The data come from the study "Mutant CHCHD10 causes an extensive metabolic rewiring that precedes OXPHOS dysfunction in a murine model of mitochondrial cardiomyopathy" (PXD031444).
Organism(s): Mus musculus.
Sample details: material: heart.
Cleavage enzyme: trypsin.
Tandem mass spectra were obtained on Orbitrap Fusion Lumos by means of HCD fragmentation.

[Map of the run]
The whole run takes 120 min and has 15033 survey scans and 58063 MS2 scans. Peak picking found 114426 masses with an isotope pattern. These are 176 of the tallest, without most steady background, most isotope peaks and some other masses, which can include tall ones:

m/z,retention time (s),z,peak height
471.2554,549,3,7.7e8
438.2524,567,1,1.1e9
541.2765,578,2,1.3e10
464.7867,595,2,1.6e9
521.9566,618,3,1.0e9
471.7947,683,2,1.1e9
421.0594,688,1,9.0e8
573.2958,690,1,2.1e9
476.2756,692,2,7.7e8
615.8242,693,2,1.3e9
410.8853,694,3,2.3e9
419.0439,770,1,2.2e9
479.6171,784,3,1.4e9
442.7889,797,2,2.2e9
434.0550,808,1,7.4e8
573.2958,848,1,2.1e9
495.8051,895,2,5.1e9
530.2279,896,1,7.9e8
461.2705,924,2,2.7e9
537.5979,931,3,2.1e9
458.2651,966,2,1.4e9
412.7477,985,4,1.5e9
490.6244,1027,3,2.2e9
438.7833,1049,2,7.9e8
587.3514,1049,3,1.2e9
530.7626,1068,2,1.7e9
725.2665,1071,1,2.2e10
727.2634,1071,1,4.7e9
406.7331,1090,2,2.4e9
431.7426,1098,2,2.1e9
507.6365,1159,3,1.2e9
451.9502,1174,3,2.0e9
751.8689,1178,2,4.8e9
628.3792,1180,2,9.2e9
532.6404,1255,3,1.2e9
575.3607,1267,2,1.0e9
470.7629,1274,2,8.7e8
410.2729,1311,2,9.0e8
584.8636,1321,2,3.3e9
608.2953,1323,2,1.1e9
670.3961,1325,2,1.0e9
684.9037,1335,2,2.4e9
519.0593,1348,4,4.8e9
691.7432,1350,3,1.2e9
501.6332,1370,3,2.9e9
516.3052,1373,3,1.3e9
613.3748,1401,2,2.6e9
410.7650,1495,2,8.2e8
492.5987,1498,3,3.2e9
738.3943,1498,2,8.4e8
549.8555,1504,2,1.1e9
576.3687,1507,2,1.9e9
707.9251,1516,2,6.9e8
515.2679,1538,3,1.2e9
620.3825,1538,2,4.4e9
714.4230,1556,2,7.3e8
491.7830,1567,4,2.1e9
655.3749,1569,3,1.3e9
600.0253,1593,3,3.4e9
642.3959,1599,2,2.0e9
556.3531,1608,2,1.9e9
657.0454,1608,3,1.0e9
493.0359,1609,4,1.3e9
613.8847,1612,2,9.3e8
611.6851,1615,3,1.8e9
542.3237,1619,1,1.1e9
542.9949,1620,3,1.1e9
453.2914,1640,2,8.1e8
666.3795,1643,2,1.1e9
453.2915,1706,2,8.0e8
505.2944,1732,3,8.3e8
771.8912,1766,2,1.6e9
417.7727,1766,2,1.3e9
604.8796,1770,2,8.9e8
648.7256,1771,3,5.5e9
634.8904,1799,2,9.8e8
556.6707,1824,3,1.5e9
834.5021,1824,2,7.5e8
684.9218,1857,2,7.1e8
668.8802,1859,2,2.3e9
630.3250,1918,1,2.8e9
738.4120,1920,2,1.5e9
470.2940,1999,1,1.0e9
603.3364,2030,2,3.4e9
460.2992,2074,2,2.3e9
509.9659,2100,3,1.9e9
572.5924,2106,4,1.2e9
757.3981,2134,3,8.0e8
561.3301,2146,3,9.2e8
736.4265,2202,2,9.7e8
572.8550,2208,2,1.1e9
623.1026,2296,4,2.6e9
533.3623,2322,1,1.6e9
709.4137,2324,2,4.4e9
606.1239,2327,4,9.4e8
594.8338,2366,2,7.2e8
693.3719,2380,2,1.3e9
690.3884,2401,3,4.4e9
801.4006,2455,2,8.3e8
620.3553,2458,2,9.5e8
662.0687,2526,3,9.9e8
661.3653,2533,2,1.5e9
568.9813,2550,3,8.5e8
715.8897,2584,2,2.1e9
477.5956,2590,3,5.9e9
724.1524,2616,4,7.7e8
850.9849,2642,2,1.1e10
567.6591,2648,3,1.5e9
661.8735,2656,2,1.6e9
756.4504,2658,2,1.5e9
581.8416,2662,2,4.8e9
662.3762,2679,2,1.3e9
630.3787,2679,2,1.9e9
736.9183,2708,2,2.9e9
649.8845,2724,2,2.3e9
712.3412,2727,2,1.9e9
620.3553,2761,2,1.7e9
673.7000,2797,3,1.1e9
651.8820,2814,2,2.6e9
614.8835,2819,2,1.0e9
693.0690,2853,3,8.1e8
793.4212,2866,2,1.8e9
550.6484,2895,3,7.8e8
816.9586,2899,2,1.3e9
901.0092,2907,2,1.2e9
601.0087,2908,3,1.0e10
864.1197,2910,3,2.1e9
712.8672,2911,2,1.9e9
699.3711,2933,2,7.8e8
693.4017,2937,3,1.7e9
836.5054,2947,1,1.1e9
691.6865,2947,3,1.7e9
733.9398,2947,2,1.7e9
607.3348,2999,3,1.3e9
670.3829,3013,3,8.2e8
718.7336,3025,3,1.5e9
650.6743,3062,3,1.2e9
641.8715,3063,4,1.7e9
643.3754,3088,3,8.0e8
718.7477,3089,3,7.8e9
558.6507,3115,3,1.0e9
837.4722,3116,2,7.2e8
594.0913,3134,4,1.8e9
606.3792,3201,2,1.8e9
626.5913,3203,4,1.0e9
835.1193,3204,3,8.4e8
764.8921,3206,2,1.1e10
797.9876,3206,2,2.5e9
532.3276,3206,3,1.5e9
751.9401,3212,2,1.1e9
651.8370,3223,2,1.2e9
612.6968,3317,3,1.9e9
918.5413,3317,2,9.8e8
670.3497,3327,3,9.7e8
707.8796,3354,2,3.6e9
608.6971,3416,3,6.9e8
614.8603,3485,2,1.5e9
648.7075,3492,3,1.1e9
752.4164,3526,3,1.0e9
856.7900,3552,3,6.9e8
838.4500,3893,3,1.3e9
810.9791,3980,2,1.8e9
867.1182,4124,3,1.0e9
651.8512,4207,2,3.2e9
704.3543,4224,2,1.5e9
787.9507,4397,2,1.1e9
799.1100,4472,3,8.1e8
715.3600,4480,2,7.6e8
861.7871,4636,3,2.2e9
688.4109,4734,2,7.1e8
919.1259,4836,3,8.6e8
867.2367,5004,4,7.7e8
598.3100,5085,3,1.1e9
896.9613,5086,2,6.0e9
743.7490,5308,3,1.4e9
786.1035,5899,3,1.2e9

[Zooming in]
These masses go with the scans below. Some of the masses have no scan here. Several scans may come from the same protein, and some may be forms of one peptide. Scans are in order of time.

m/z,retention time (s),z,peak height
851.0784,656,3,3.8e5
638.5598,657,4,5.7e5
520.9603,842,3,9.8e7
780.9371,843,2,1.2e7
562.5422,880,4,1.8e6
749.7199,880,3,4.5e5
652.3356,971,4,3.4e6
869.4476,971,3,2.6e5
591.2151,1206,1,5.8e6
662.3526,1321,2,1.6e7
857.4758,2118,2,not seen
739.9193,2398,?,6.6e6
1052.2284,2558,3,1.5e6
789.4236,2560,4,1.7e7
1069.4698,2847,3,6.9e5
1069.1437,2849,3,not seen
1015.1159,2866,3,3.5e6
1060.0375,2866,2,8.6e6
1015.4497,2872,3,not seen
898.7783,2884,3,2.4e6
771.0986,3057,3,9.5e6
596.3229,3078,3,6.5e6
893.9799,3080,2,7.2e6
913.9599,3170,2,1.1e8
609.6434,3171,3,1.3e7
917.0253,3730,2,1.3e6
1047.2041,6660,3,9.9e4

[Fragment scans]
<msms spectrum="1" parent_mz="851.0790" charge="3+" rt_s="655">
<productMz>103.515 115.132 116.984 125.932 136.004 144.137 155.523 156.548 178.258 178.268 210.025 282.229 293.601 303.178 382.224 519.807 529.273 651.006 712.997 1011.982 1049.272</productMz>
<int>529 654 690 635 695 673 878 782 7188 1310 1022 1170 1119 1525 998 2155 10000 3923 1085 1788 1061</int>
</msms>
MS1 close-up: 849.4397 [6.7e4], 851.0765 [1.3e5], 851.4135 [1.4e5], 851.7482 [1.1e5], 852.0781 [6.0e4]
Fragment annotation:
  529.273 y4+
  519.807 b4++
  1011.982 b13++
  303.178 y2+
Call: [+304.2071]-K[+304.2071]EGDHSSQEGDEDPEQR (prob. 0.60)

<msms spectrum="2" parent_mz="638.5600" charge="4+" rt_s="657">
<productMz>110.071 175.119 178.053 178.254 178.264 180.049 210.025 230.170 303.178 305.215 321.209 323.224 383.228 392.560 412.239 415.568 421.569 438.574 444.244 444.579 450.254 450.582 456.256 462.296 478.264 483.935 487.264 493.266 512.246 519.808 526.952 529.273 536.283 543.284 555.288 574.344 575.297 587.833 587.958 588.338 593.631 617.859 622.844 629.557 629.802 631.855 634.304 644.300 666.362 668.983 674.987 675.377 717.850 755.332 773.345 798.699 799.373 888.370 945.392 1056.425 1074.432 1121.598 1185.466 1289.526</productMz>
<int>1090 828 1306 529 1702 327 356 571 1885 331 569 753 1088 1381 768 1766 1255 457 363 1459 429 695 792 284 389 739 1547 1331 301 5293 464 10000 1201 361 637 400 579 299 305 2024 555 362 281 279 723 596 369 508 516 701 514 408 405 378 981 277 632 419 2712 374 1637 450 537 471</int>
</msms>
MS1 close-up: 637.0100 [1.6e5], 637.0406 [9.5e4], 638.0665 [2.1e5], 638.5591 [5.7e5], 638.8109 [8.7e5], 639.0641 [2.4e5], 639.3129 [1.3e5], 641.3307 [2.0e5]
Fragment annotation:
  529.273 y4+
  519.808 b4++
  945.392 y8+
  588.338 b5++
  303.178 y2+
  1074.432 y9+
  392.560 b5+++
  493.266 b8+++
  421.569 b6+++
  536.283 b9+++
  110.071 imm H
  773.345 y6+
  175.119 y1+
  450.582 b7+++
  555.288 b10+++
  631.855 b6++
  593.631 b11+++
  1185.466 y10-NH3+
  666.362 b7-H2O++
  674.987 b13+++
  644.300 y5+
  1289.526 y11+
  888.370 y7+
  675.377 b7++
  755.332 y6-H2O+
  1056.425 y9-H2O+
  634.304 precursor-NH3++++
  305.215 cleaved tag
  512.246 y4-NH3+
  462.296 b3++
  622.844 b6-H2O++
Call: [+304.2071]-K[+304.2071]EGDHSSQEGDEDPEQR (prob. 0.99)

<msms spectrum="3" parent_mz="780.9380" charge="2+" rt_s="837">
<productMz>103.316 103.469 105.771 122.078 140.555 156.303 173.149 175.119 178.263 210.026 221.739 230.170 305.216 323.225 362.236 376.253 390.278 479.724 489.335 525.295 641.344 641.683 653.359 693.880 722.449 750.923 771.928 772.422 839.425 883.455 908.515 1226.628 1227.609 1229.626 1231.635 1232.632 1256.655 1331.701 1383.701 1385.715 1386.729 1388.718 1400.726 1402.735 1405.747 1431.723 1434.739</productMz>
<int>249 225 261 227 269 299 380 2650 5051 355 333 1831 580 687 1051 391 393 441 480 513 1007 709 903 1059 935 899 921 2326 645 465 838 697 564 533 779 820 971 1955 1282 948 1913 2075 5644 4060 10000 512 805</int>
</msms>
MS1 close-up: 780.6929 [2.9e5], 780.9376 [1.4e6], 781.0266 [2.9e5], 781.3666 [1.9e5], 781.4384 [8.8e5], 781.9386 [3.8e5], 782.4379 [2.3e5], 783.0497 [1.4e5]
Fragment annotation:
  175.119 y1+
  772.422 precursor-NH3++
  693.880 b7++
  362.236 b1+
  722.449 y3+
  771.928 precursor-H2O++
  653.359 b3+
  908.515 y5+
  839.425 b5+
  305.216 cleaved tag
  525.295 b2+
Call: [+304.2071]-GYQGEK[+304.2071]DR (prob. 0.98)

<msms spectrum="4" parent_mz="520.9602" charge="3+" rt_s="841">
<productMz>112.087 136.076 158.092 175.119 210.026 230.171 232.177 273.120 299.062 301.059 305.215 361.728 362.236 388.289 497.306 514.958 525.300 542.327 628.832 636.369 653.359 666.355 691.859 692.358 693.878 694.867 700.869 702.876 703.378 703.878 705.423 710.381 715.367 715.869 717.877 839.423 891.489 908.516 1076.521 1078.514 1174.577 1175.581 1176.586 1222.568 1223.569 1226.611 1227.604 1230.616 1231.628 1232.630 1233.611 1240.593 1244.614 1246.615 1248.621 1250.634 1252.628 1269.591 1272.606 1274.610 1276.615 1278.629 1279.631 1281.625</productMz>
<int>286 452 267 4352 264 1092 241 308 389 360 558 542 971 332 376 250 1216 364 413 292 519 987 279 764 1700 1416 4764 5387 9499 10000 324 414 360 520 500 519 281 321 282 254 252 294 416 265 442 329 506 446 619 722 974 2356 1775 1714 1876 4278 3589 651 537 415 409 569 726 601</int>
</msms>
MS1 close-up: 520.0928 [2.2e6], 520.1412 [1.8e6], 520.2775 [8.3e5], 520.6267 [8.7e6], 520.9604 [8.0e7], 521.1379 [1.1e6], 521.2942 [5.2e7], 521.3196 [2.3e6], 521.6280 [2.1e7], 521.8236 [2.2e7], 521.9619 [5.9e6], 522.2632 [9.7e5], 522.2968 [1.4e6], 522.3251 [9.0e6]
The same neutral mass as scan 3, in a different charge state and at about the same time. Shared peaks include scan 3's b1+, b2+, b3+, b5+, b7++, y1+ and y5+.
Fragment annotation:
  175.119 y1+
  693.878 b7++
  525.300 b2+
  362.236 b1+
  305.215 cleaved tag
  361.728 y3++
  653.359 b3+
  839.423 b5+
  136.076 imm Y
  710.381 b4+
  497.306 a2+
  705.423 y3-NH3+
  908.516 y5+
  273.120 y2-NH3+
  636.369 b6++
  112.087 imm R-NH3
  891.489 y5-NH3+
  158.092 y1-NH3+
  514.958 precursor-H2O+++
Call: [+304.2071]-GYQGEK[+304.2071]DR (prob. 0.99)

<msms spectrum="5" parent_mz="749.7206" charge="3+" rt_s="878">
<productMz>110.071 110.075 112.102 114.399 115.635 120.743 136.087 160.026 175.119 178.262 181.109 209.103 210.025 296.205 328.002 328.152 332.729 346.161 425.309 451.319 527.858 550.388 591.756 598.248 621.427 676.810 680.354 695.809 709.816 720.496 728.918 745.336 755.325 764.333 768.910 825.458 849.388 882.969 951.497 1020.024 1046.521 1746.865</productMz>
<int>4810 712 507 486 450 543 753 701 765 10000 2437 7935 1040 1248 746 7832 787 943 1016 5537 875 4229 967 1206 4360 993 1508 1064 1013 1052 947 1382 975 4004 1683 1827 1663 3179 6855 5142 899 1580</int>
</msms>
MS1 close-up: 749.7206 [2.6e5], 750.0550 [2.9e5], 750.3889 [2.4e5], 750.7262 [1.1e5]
Fragment annotation:
  209.103 b2+
  328.152 b3-H2O+
  951.497 y14++
  451.319 y1+
  1020.024 y15++
  110.071 imm H
  621.427 y3+
  550.388 y2+
  764.333 b13++
  882.969 y13++
  181.109 a2+
  825.458 y12++
  768.910 y11++
  849.388 b15++
  680.354 y15+++
  598.248 b5+
  720.496 y4+
  755.325 b13-H2O++
  346.161 b3+
Call: HAHHDLGRESEEEVAVK[+304.2071] (prob. 0.99)

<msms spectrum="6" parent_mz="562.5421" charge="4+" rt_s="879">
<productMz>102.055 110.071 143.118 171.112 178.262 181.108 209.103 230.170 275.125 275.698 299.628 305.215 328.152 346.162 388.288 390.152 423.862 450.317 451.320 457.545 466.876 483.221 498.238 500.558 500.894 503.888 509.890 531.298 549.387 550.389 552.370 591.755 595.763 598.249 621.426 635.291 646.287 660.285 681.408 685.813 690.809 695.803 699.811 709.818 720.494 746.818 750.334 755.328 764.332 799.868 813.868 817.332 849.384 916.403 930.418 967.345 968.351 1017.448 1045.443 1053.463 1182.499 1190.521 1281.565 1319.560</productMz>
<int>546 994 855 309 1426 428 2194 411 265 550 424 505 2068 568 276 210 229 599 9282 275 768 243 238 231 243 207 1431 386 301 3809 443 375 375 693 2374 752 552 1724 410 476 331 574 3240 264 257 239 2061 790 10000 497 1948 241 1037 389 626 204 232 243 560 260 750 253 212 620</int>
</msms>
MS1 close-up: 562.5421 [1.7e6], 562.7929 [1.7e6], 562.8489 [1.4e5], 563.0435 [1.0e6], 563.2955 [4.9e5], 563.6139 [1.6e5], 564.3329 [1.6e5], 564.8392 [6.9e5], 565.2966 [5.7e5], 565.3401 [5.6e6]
Same neutral mass as scan 5, at another charge and at about the same time. The peaks in common include scan 5's b3+, b5+, b13++, b15++, y1+, y2+, y3+ and y4+.
Fragment annotation:
  764.332 b13++
  451.320 y1+
  550.389 y2+
  699.811 b12++
  621.426 y3+
  209.103 b2+
  328.152 b3-H2O+
  813.868 b14++
  509.890 b13+++
  849.384 b15++
  110.071 imm H
  143.118 int. LG-CO
  755.328 b13-H2O++
  466.876 b12+++
  635.291 b11++
  598.249 b5+
  346.162 b3+
  275.698 y2++
  102.055 imm E
  305.215 cleaved tag
  181.108 a2+
  299.628 b5++
  690.809 b12-H2O++
  171.112 int. LG
  275.125 int. HH
  720.494 y4+
  483.221 b4+
  423.862 b11+++
  390.152 int. HHD
Call: HAHHDLGRESEEEVAVK[+304.2071] (prob. 0.99)

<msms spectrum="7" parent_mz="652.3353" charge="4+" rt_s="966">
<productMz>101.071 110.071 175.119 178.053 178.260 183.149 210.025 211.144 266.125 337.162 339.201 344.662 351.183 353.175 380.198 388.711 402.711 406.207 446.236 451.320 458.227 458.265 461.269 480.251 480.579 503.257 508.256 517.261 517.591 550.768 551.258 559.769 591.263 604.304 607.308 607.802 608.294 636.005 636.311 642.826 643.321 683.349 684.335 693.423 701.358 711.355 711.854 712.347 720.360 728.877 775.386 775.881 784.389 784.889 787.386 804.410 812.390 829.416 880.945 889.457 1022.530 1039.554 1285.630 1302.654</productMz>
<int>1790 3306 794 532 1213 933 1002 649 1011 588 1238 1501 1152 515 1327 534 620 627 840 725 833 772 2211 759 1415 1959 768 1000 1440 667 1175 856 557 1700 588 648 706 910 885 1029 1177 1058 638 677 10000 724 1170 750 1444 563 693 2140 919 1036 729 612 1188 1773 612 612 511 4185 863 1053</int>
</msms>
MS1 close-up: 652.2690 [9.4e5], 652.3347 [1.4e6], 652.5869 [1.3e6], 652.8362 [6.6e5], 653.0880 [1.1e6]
Fragment annotation:
  701.358 y7+
  1039.554 y10+
  110.071 imm H
  775.881 b14-NH3++
  503.257 y5+
  101.071 a1+
  829.416 y8+
  604.304 y6+
  344.662 b6-NH3++
  720.360 b13++
  480.579 b13+++
  339.201 int. QPL
  812.390 y8-NH3+
  643.321 b12-NH3++
  551.258 b10-NH3++
  711.854 b13-NH3++
  351.183 y7++
  683.349 y7-H2O+
  1302.654 b12+
  784.889 b14++ isotope
  642.826 b12-H2O++
  266.125 int. HQ
  183.149 int. PL-CO
  784.389 b14++
  1285.630 b12-NH3+
  559.769 b10++
  446.236 y4+
  458.227 b8-NH3++
  175.119 y1+
  787.386 b7-NH3+
  711.355 b13-H2O++
  608.294 b5+
  775.386 b14-H2O++
  550.768 b10-H2O++
  211.144 int. PL
  607.802 b11-NH3++
  684.335 y7-NH3+
  406.207 y8-H2O++
  402.711 b7++
  804.410 b7+
  889.457 b16++
  880.945 b16-NH3++
  607.308 b11-H2O++
  337.162 int. AHQ
  591.263 b5-NH3+
  353.175 b6++
  1022.530 y10-NH3+
Call: QGHREPVQGEIAHQPLQPTGPSSR (prob. 0.99)

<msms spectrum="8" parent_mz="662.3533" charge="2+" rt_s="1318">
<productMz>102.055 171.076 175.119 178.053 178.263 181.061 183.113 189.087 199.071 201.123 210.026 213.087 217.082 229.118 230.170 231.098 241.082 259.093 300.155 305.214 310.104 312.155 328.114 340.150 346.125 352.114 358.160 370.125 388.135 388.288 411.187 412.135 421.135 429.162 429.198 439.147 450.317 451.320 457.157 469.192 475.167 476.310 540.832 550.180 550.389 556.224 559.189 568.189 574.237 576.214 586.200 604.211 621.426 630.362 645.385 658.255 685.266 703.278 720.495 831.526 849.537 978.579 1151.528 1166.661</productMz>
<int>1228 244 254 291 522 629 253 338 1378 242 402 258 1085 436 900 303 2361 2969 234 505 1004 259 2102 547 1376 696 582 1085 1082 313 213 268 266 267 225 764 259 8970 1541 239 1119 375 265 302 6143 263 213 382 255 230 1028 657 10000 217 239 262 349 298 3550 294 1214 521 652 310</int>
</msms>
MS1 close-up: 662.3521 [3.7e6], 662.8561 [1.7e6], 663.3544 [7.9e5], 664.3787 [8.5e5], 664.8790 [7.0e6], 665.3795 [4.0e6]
Against scan 6, the neutral mass is about 923.45 Da lighter. Recurring here: that scan's y1+, y2+, y3+ and y4+.
Fragment annotation:
  621.426 y3+
  451.320 y1+
  550.389 y2+
  720.495 y4+
  259.093 int. EE
  241.082 int. EE-H2O
  328.114 b3-H2O+
  457.157 b4-H2O+
  199.071 b2-H2O+
  346.125 b3+
  102.055 a1+
  849.537 y5+
  475.167 b4+
  217.082 b2+
  370.125 int. EEE-H2O
  388.135 int. EEE
  586.200 b5-H2O+
  604.211 b5+
  358.160 int. EEV
  340.150 int. EEV-H2O
  978.579 y6+
  305.214 cleaved tag
  229.118 int. EV
  685.266 b6-H2O+
  189.087 a2+
  231.098 int. EE-CO
  703.278 b6+
  831.526 y5-H2O+
  201.123 int. EV-CO
  300.155 int. EVA
  576.214 a5+
  429.198 int. EEVA
Call: ESEEEVAVK[+304.2071] (prob. 0.99)

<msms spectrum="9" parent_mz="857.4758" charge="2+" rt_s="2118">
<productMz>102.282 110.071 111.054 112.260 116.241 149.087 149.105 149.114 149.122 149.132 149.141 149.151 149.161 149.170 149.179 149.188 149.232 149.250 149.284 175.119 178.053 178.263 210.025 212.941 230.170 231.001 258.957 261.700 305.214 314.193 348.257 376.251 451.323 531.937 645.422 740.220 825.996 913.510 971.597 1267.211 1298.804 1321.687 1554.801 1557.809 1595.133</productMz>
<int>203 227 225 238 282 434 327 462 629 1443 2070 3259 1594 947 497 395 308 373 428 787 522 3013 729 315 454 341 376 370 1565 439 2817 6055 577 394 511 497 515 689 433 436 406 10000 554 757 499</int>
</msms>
Fragment annotation: none
Call: unidentified

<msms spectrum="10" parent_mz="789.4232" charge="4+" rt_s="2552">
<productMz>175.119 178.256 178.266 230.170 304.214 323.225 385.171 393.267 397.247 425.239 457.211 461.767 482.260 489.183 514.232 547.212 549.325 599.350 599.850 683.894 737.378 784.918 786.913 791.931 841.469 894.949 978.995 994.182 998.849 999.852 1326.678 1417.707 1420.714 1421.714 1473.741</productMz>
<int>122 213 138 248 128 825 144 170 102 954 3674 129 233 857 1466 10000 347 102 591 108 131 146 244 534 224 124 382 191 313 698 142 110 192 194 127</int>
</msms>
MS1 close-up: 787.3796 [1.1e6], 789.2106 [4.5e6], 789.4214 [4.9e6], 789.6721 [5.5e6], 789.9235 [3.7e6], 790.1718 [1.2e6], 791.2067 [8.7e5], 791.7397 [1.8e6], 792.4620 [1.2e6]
Fragment annotation:
  599.850 b6++
  791.931 b10++
  978.995 y15++
  549.325 b5++
  786.913 y11++
  841.469 b11++
  994.182 b20+++
  784.918 precursor-H2O++++
  1326.678 y9+
  737.378 y10++
  461.767 y5++
  304.214 y2++
  1473.741 y10+
  894.949 y13++
  175.119 y1+
  683.894 b8++
  397.247 y4++
Call: [+304.2071]-K[+304.2071]GSSETPATDVFSSTEEGEK[+304.2071]R (prob. 0.99)

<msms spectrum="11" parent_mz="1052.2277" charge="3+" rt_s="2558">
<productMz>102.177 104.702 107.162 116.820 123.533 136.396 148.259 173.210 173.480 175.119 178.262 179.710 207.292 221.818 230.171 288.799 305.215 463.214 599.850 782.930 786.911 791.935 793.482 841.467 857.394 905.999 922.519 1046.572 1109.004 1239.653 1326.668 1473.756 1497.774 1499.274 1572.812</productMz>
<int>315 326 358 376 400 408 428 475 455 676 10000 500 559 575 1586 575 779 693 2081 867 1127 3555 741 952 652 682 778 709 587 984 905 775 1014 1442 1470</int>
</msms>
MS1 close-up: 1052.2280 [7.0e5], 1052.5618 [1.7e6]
Same neutral mass as scan 10, in a different charge state and at about the same time. Recurring here: scan 10's b6++, b10++, b11++, y1+, y9+, y10+ and y11++.
Fragment annotation:
  791.935 b10++
  599.850 b6++
  1572.812 y11+
  786.911 y11++
  1239.653 y8+
  841.467 b11++
  1326.668 y9+
  782.930 b10-H2O++
  305.215 cleaved tag
  922.519 y5+
  1473.756 y10+
  793.482 y4+
  1046.572 precursor-NH3+++
  905.999 b12-H2O++
  175.119 y1+
Call: [+304.2071]-K[+304.2071]GSSETPATDVFSSTEEGEK[+304.2071]R (prob. 0.90)

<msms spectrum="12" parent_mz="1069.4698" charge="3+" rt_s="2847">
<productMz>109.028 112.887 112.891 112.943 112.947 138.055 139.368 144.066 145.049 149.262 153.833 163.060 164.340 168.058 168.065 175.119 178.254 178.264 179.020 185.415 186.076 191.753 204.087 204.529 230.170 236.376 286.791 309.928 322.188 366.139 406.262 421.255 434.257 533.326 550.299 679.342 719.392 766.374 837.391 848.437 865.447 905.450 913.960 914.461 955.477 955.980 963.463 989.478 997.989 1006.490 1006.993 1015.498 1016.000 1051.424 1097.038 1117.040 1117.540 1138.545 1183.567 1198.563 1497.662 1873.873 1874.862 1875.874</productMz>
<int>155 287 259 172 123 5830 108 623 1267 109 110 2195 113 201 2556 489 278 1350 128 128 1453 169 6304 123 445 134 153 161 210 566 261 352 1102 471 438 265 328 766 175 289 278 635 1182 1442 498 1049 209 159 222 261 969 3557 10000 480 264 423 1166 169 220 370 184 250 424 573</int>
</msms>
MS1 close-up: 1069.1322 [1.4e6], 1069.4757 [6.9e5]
Fragment annotation:
  1016.000 Y1++ isotope
  204.087 oxonium HexNAc
  138.055 oxonium HexNAc fragment
  1015.498 Y1++
  168.065 oxonium HexNAc-2H2O
  186.076 oxonium HexNAc-H2O
  914.461 Y0++ isotope
  913.960 Y0++
  1117.540 Y2++ isotope
  434.257 b1+
  766.374 y6+
  144.066 oxonium HexNAc fragment
  366.139 oxonium HexHexNAc
  175.119 y1+
  533.326 b2+
  550.299 y4+
  1117.040 Y2++
  421.255 y3+
  719.392 b4+
  848.437 b5+
  865.447 y7+
  679.342 y5+
  406.262 a1+
  322.188 y2+
Call: [+304.2071]-EVGEEN[+1378.4757]VSEEVFR isolated at M+1 (prob. 0.90)

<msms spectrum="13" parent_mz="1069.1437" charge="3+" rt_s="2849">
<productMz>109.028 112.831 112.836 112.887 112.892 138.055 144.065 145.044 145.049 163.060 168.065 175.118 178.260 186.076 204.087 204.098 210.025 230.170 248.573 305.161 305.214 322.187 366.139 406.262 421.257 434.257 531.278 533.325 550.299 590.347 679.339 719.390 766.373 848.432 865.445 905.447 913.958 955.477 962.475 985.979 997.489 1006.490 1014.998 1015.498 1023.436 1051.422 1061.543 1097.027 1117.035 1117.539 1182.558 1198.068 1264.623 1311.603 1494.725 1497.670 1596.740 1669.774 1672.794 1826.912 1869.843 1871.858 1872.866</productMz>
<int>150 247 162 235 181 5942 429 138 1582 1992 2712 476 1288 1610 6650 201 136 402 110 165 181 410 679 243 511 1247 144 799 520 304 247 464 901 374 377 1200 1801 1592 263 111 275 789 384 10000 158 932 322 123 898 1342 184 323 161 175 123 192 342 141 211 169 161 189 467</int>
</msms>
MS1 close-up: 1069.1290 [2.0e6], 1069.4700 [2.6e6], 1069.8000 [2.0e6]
Fragment annotation:
  1015.498 Y1++
  204.087 oxonium HexNAc
  138.055 oxonium HexNAc fragment
  168.065 oxonium HexNAc-2H2O
  913.958 Y0++
  186.076 oxonium HexNAc-H2O
  1117.539 Y2++ isotope
  434.257 b1+
  766.373 y6+
  1117.035 Y2++
  533.325 b2+
  366.139 oxonium HexHexNAc
  550.299 y4+
  421.257 y3+
  175.118 y1+
  719.390 b4+
  144.065 oxonium HexNAc fragment
  322.187 y2+
  865.445 y7+
  848.432 b5+
  1198.068 Y3++
  1061.543 b7+
  590.347 b3+
  962.475 b6+
  679.339 y5+
  406.262 a1+
  305.214 cleaved tag
  1826.912 Y0+
  305.161 y2-NH3+
Call: [+304.2071]-EVGEENVSEEVFR with an N-glycan of about 1379 Da, composition not settled (prob. 0.90)

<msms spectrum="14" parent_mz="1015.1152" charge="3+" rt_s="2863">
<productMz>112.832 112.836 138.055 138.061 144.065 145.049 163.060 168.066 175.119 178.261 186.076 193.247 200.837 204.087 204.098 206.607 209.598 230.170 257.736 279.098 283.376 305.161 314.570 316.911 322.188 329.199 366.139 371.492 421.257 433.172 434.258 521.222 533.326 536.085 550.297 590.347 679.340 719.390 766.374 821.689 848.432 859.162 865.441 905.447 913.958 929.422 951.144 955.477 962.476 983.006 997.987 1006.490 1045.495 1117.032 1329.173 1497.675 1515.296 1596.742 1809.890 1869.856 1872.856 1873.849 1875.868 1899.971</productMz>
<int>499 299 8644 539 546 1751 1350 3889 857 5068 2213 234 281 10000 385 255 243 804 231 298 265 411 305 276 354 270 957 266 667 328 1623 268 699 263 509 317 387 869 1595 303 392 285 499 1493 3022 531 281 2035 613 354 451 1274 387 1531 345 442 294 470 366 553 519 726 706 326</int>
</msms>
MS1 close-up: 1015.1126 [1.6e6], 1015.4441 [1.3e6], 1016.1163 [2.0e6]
Fragment annotation:
  204.087 oxonium HexNAc
  138.055 oxonium HexNAc fragment
  168.066 oxonium HexNAc-2H2O
  913.958 Y0++
  186.076 oxonium HexNAc-H2O
  434.258 b1+
  766.374 y6+
  1117.032 Y2++
  366.139 oxonium HexHexNAc
  719.390 b4+
  175.119 y1+
  533.326 b2+
  421.257 y3+
  962.476 b6+
  144.065 oxonium HexNAc fragment
  550.297 y4+
  865.441 y7+
  305.161 y2-NH3+
  848.432 b5+
  679.340 y5+
  322.188 y2+
  590.347 b3+
Call: [+304.2071]-EVGEEN[+1216.4229]VSEEVFR (prob. 0.90)

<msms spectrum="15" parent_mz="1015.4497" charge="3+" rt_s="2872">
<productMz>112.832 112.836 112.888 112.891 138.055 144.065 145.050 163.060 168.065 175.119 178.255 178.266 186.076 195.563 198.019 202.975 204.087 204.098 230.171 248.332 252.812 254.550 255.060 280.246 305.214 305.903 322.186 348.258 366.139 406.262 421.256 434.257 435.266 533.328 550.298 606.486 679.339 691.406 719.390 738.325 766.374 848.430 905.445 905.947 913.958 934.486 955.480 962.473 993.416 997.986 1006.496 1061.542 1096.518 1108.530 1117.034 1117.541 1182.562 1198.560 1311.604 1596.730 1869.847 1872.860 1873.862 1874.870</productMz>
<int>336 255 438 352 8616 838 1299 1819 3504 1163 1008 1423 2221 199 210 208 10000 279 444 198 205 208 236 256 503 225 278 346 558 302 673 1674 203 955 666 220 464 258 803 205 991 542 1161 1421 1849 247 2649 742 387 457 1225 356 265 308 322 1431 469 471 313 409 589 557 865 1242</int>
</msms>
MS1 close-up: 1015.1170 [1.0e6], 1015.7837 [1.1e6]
Fragment annotation:
  204.087 oxonium HexNAc
  138.055 oxonium HexNAc fragment
  168.065 oxonium HexNAc-2H2O
  186.076 oxonium HexNAc-H2O
  913.958 Y0++
  434.257 b1+
  1117.541 Y2++ isotope
  175.119 y1+
  766.374 y6+
  533.328 b2+
  144.065 oxonium HexNAc fragment
  719.390 b4+
  962.473 b6+
  421.256 y3+
  550.298 y4+
  366.139 oxonium HexHexNAc
  848.430 b5+
  305.214 cleaved tag
  679.339 y5+
  1061.542 b7+
  1117.034 Y2++
  1108.530 y9+
  406.262 a1+
  322.186 y2+
  934.486 a6+
Call: [+304.2071]-EVGEEN[+1216.4229]VSEEVFR isolated at M+1 (prob. 0.90)

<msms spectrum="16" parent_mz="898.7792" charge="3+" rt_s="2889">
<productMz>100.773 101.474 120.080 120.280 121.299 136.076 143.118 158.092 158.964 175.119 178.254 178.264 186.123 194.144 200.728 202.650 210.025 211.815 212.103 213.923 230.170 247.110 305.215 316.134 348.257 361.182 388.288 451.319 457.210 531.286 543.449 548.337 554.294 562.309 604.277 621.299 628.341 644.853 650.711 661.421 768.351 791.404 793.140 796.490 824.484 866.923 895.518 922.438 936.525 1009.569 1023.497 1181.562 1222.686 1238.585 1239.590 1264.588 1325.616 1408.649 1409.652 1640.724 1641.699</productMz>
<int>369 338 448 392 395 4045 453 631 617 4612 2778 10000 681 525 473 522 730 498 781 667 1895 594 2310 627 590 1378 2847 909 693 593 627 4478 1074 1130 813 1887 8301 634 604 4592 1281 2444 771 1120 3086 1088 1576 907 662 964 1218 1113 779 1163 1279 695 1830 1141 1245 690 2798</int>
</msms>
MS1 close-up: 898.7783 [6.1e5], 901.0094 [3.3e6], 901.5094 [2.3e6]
Fragment annotation:
  628.341 y6+
  175.119 y1+
  661.421 b3+
  548.337 b2+
  136.076 imm Y
  824.484 b4+
  791.404 y7+
  305.215 cleaved tag
  1325.616 y13+
  895.518 b5+
  361.182 y3+
  1239.590 y12+ isotope
  1409.652 y14-CH4SO+ isotope
  1023.497 y9+
  1238.585 y12+
  1408.649 y14-CH4SO+
  562.309 b7++
  796.490 a4+
  1181.562 y11+
  1009.569 b6+
  922.438 y8+
  1222.686 b8+
  158.092 y1-NH3+
  247.110 int. VM[+15.9949]
  531.286 y5+
Call: K[+304.2071]DLYANNVM[+15.9949]SGGTTMYPGIADR (prob. 0.90); [+304.2071]-KDLYANNVM[+15.9949]SGGTTMYPGIADR (prob. 0.10)
Same sequence; the site is what is uncertain.

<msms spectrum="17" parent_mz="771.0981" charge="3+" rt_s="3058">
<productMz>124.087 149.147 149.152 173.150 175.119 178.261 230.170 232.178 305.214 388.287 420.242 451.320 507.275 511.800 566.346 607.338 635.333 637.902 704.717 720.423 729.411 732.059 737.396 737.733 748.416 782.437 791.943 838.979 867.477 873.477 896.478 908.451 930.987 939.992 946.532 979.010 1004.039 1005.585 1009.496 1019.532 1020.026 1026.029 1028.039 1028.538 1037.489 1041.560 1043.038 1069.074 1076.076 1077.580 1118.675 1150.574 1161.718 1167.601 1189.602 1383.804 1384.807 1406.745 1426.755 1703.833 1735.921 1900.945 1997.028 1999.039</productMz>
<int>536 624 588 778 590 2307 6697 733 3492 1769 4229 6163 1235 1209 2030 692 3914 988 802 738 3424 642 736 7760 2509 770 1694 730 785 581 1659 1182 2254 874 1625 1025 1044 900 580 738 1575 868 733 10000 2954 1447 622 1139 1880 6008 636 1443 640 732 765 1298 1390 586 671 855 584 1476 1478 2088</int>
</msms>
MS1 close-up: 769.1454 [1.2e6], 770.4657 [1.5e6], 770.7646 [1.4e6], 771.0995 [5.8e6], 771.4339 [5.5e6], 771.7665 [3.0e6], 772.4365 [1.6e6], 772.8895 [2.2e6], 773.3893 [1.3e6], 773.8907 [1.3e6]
Fragment annotation:
  451.320 y1+
  420.242 b1+
  635.333 b3+
  305.214 cleaved tag
  729.411 y3+
  1037.489 b6+
  748.416 b4+
  930.987 b10++
  566.346 y2+
  791.943 b8++
  946.532 y10++
  1150.574 b7+
  507.275 b2+
  908.451 b5+
  637.902 y5++
  782.437 y7++
  720.423 a4+
  838.979 y8++
  607.338 a3+
  1161.718 y4+
  873.477 b9++
  1009.496 a6+
Call: [+304.2071]-DSQIC[+57.0215]ELK[+304.2071]YDK[+304.2071] (prob. 0.99)

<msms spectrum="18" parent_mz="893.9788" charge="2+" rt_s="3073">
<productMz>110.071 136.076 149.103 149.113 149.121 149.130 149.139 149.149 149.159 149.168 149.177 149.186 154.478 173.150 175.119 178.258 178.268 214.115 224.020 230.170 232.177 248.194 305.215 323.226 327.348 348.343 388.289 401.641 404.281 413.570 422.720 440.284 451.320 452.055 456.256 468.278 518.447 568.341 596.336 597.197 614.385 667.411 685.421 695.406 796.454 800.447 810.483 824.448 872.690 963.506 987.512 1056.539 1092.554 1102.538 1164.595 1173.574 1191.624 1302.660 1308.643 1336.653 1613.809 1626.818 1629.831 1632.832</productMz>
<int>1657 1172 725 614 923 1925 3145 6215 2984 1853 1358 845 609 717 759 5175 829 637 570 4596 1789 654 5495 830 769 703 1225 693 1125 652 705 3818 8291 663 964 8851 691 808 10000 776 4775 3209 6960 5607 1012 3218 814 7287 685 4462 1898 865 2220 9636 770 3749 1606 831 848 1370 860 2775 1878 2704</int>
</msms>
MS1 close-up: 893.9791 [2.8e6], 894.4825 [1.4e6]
Fragment annotation:
  596.336 b2+
  1102.538 b6+
  468.278 b1+
  451.320 y1+
  824.448 b4+
  685.421 y3+
  695.406 b3+
  305.215 cleaved tag
  614.385 y2+
  963.506 y5+
  440.284 a1+
  1173.574 b7+
  800.447 y4+
  667.411 a3+
  1092.554 y6+
  987.512 b5+
  1191.624 y7+
  136.076 imm Y
  796.454 a4+
  1302.660 y8-NH3+
  568.341 a2+
Call: [+304.2071]-YQVEYDAYK[+304.2071] (prob. 0.99)

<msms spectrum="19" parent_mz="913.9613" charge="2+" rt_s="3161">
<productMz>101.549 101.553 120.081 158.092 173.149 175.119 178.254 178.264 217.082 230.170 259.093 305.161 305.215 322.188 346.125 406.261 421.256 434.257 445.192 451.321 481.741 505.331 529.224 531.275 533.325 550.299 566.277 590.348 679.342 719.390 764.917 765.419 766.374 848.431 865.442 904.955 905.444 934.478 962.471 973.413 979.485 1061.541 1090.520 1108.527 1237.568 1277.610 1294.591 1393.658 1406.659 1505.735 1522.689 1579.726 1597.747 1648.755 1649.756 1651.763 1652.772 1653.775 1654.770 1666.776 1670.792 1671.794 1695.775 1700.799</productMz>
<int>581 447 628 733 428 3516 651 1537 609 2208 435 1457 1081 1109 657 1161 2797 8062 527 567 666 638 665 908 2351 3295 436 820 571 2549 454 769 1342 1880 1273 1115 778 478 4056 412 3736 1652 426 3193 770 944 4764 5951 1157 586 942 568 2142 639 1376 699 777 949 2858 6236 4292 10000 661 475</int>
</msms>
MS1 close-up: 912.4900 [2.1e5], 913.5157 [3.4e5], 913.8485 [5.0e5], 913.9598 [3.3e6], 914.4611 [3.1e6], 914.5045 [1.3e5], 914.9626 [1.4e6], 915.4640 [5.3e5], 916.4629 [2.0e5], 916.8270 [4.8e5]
Fragment annotation:
  434.257 b1+
  1393.658 y12+
  1294.591 y11+
  962.471 b6+
  979.485 y8+
  175.119 y1+
  550.299 y4+
  1108.527 y9+
  421.256 y3+
  719.390 b4+
  533.325 b2+
  848.431 b5+
  1061.541 b7+
  305.161 y2-NH3+
  766.374 y6+
  865.442 y7+
  406.261 a1+
  1406.659 b10+
  904.955 precursor-H2O++
  322.188 y2+
  305.215 cleaved tag
  1277.610 b9+
  590.348 b3+
  905.444 precursor-NH3++
  1237.568 y10+
  158.092 y1-NH3+
  346.125 int. SEE
  505.331 a2+
  120.081 imm F
  217.082 int. SE
  1505.735 b11+
  679.342 y5+
  445.192 int. VSEE
  934.478 a6+
  259.093 int. EE
  1090.520 y9-H2O+
Call: [+304.2071]-EVGEENVSEEVFR (prob. 0.99)

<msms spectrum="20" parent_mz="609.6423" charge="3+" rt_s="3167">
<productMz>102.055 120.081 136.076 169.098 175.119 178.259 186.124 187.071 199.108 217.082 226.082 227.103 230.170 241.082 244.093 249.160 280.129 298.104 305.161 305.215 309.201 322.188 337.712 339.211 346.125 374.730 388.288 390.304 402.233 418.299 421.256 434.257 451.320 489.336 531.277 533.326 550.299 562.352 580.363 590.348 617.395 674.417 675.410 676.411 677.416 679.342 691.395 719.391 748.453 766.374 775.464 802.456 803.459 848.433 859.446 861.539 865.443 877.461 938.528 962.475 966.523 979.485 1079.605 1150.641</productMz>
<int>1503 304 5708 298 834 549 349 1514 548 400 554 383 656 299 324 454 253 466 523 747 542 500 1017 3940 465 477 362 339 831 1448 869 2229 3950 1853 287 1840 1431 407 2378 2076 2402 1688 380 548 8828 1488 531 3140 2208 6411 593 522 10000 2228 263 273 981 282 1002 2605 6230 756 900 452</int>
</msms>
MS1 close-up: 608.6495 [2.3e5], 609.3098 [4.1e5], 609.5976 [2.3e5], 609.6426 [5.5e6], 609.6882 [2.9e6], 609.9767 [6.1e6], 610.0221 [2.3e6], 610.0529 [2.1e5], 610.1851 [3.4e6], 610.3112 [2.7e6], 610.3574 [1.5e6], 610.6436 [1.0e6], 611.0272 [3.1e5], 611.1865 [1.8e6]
The same neutral mass as scan 19, in a different charge state and at about the same time. Recurring here: that scan's y1+, y2+, y3+, y4+, y5+, y6+, y7+ and y8+.
Fragment annotation:
  766.374 y6+
  719.391 b4+
  962.475 b6+
  434.257 b1+
  848.433 b5+
  590.348 b3+
  533.326 b2+
  102.055 imm E
  679.342 y5+
  550.299 y4+
  865.443 y7+
  421.256 y3+
  175.119 y1+
  979.485 y8+
  305.215 cleaved tag
  691.395 a4+
  305.161 y2-NH3+
  322.188 y2+
  346.125 int. SEE
  562.352 a3+
  120.081 imm F
Call: [+304.2071]-EVGEENVSEEVFR (prob. 0.99)
Further peaks fit a co-eluting peptide: [+304.2071]-LAQGEYIAPEK[+304.2071], 3+, precursor 609.69. Ions: y1+ 451.320, b2+ 489.336, y2+ 580.363, b3+ 617.395, b4+ 674.417, y3+ 677.416, y4+ 748.453, b5+ 803.459, y5+ 861.539, b6+ 966.523, b7+ 1079.605, b8+ 1150.641

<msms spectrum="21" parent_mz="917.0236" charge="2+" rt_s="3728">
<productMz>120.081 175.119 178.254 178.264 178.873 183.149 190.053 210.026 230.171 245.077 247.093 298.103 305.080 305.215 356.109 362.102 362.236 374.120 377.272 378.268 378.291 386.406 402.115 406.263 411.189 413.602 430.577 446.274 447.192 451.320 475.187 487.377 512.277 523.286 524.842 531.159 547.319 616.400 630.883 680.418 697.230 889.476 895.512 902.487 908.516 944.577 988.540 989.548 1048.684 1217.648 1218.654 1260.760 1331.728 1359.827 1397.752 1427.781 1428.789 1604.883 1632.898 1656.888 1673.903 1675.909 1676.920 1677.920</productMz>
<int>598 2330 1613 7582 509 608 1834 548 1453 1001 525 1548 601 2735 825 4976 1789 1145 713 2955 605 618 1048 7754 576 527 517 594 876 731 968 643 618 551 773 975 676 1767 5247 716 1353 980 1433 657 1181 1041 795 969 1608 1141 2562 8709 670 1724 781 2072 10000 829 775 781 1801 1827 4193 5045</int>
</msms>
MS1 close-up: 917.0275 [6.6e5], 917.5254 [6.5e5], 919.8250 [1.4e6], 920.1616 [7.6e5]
Fragment annotation:
  406.263 b1+
  378.268 a1+
  305.215 cleaved tag
  175.119 y1+
  1427.781 y13+
  616.400 b3+
  908.516 precursor-NH3++
  1217.648 y11+
  944.577 b6+
  889.476 y8+
  989.548 y9+ isotope
  988.540 y9+
  547.319 y5+
  446.274 y4+
Call: [+304.2071]-TPITQVNEVTGTLR (prob. 0.99)

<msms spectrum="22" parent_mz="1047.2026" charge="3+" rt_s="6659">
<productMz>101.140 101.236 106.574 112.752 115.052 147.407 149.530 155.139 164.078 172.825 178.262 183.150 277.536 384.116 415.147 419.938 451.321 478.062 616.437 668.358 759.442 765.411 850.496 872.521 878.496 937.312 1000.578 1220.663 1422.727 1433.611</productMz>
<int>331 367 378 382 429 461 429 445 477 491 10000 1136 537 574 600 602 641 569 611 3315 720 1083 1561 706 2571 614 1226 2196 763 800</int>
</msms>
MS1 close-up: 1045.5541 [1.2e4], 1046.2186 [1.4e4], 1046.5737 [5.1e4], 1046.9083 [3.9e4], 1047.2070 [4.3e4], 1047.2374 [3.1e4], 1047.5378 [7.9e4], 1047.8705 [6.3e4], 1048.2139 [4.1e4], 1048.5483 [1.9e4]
Fragment annotation:
  668.358 b3+
  878.496 b5+
  1220.663 y10+
  850.496 a5+
  1000.578 y8+
  765.411 b4+
  759.442 y6+
  872.521 y7+
  415.147 int. PSDD
Call: [+304.2071]-SFEPLPISPSDDQAMGYQLLQETIR (prob. 0.90)

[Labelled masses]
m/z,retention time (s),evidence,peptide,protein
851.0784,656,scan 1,[+304.2071]-K[+304.2071]EGDHSSQEGDEDPEQR (uncertain),"Hrc, if the peptide is right"
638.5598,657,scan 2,[+304.2071]-K[+304.2071]EGDHSSQEGDEDPEQR,Hrc
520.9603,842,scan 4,[+304.2071]-GYQGEK[+304.2071]DR,Hrc
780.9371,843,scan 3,[+304.2071]-GYQGEK[+304.2071]DR,Hrc
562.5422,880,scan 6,HAHHDLGRESEEEVAVK[+304.2071],Hrc
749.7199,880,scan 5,HAHHDLGRESEEEVAVK[+304.2071],Hrc
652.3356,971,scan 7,QGHREPVQGEIAHQPLQPTGPSSR,Hrc
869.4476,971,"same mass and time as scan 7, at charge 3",QGHREPVQGEIAHQPLQPTGPSSR,Hrc
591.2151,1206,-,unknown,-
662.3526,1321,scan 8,ESEEEVAVK[+304.2071],Hrc
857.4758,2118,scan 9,unknown,-
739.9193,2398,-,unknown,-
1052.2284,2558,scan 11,[+304.2071]-K[+304.2071]GSSETPATDVFSSTEEGEK[+304.2071]R,Psmd12
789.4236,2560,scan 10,[+304.2071]-K[+304.2071]GSSETPATDVFSSTEEGEK[+304.2071]R,Psmd12
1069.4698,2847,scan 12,[+304.2071]-EVGEEN[+1378.4757]VSEEVFR isolated at M+1,Hrc
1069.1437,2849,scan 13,"[+304.2071]-EVGEENVSEEVFR with an N-glycan of about 1379 Da, composition not settled",Hrc
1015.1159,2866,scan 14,[+304.2071]-EVGEEN[+1216.4229]VSEEVFR,Hrc
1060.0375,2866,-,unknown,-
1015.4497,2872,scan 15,[+304.2071]-EVGEEN[+1216.4229]VSEEVFR isolated at M+1,Hrc
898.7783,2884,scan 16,K[+304.2071]DLYANNVM[+15.9949]SGGTTMYPGIADR (site uncertain),Acta1
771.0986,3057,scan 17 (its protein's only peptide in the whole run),[+304.2071]-DSQIC[+57.0215]ELK[+304.2071]YDK[+304.2071],Manf (rests on one peptide)
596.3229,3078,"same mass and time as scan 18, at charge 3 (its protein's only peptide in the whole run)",[+304.2071]-YQVEYDAYK[+304.2071],Tmem11 (rests on one peptide)
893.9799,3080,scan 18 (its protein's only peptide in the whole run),[+304.2071]-YQVEYDAYK[+304.2071],Tmem11 (rests on one peptide)
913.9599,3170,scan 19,[+304.2071]-EVGEENVSEEVFR,Hrc
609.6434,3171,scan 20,[+304.2071]-EVGEENVSEEVFR,Hrc
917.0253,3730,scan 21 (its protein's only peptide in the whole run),[+304.2071]-TPITQVNEVTGTLR,Mrpl49 (rests on one peptide)
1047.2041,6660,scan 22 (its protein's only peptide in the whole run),[+304.2071]-SFEPLPISPSDDQAMGYQLLQETIR,Pm20d1 (rests on one peptide)

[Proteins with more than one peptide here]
- Scans 2, 3, 4, 5, 6, 7, 8, 12, 13, 14, 15, 19 and 20: 6 peptides of Histidine rich calcium binding protein (Hrc, G5E8J6). These scans cover residues 64-71, 97-109, 412-428, 495-518 and 522-538 of its 738 residues. Scan 1 may belong here too.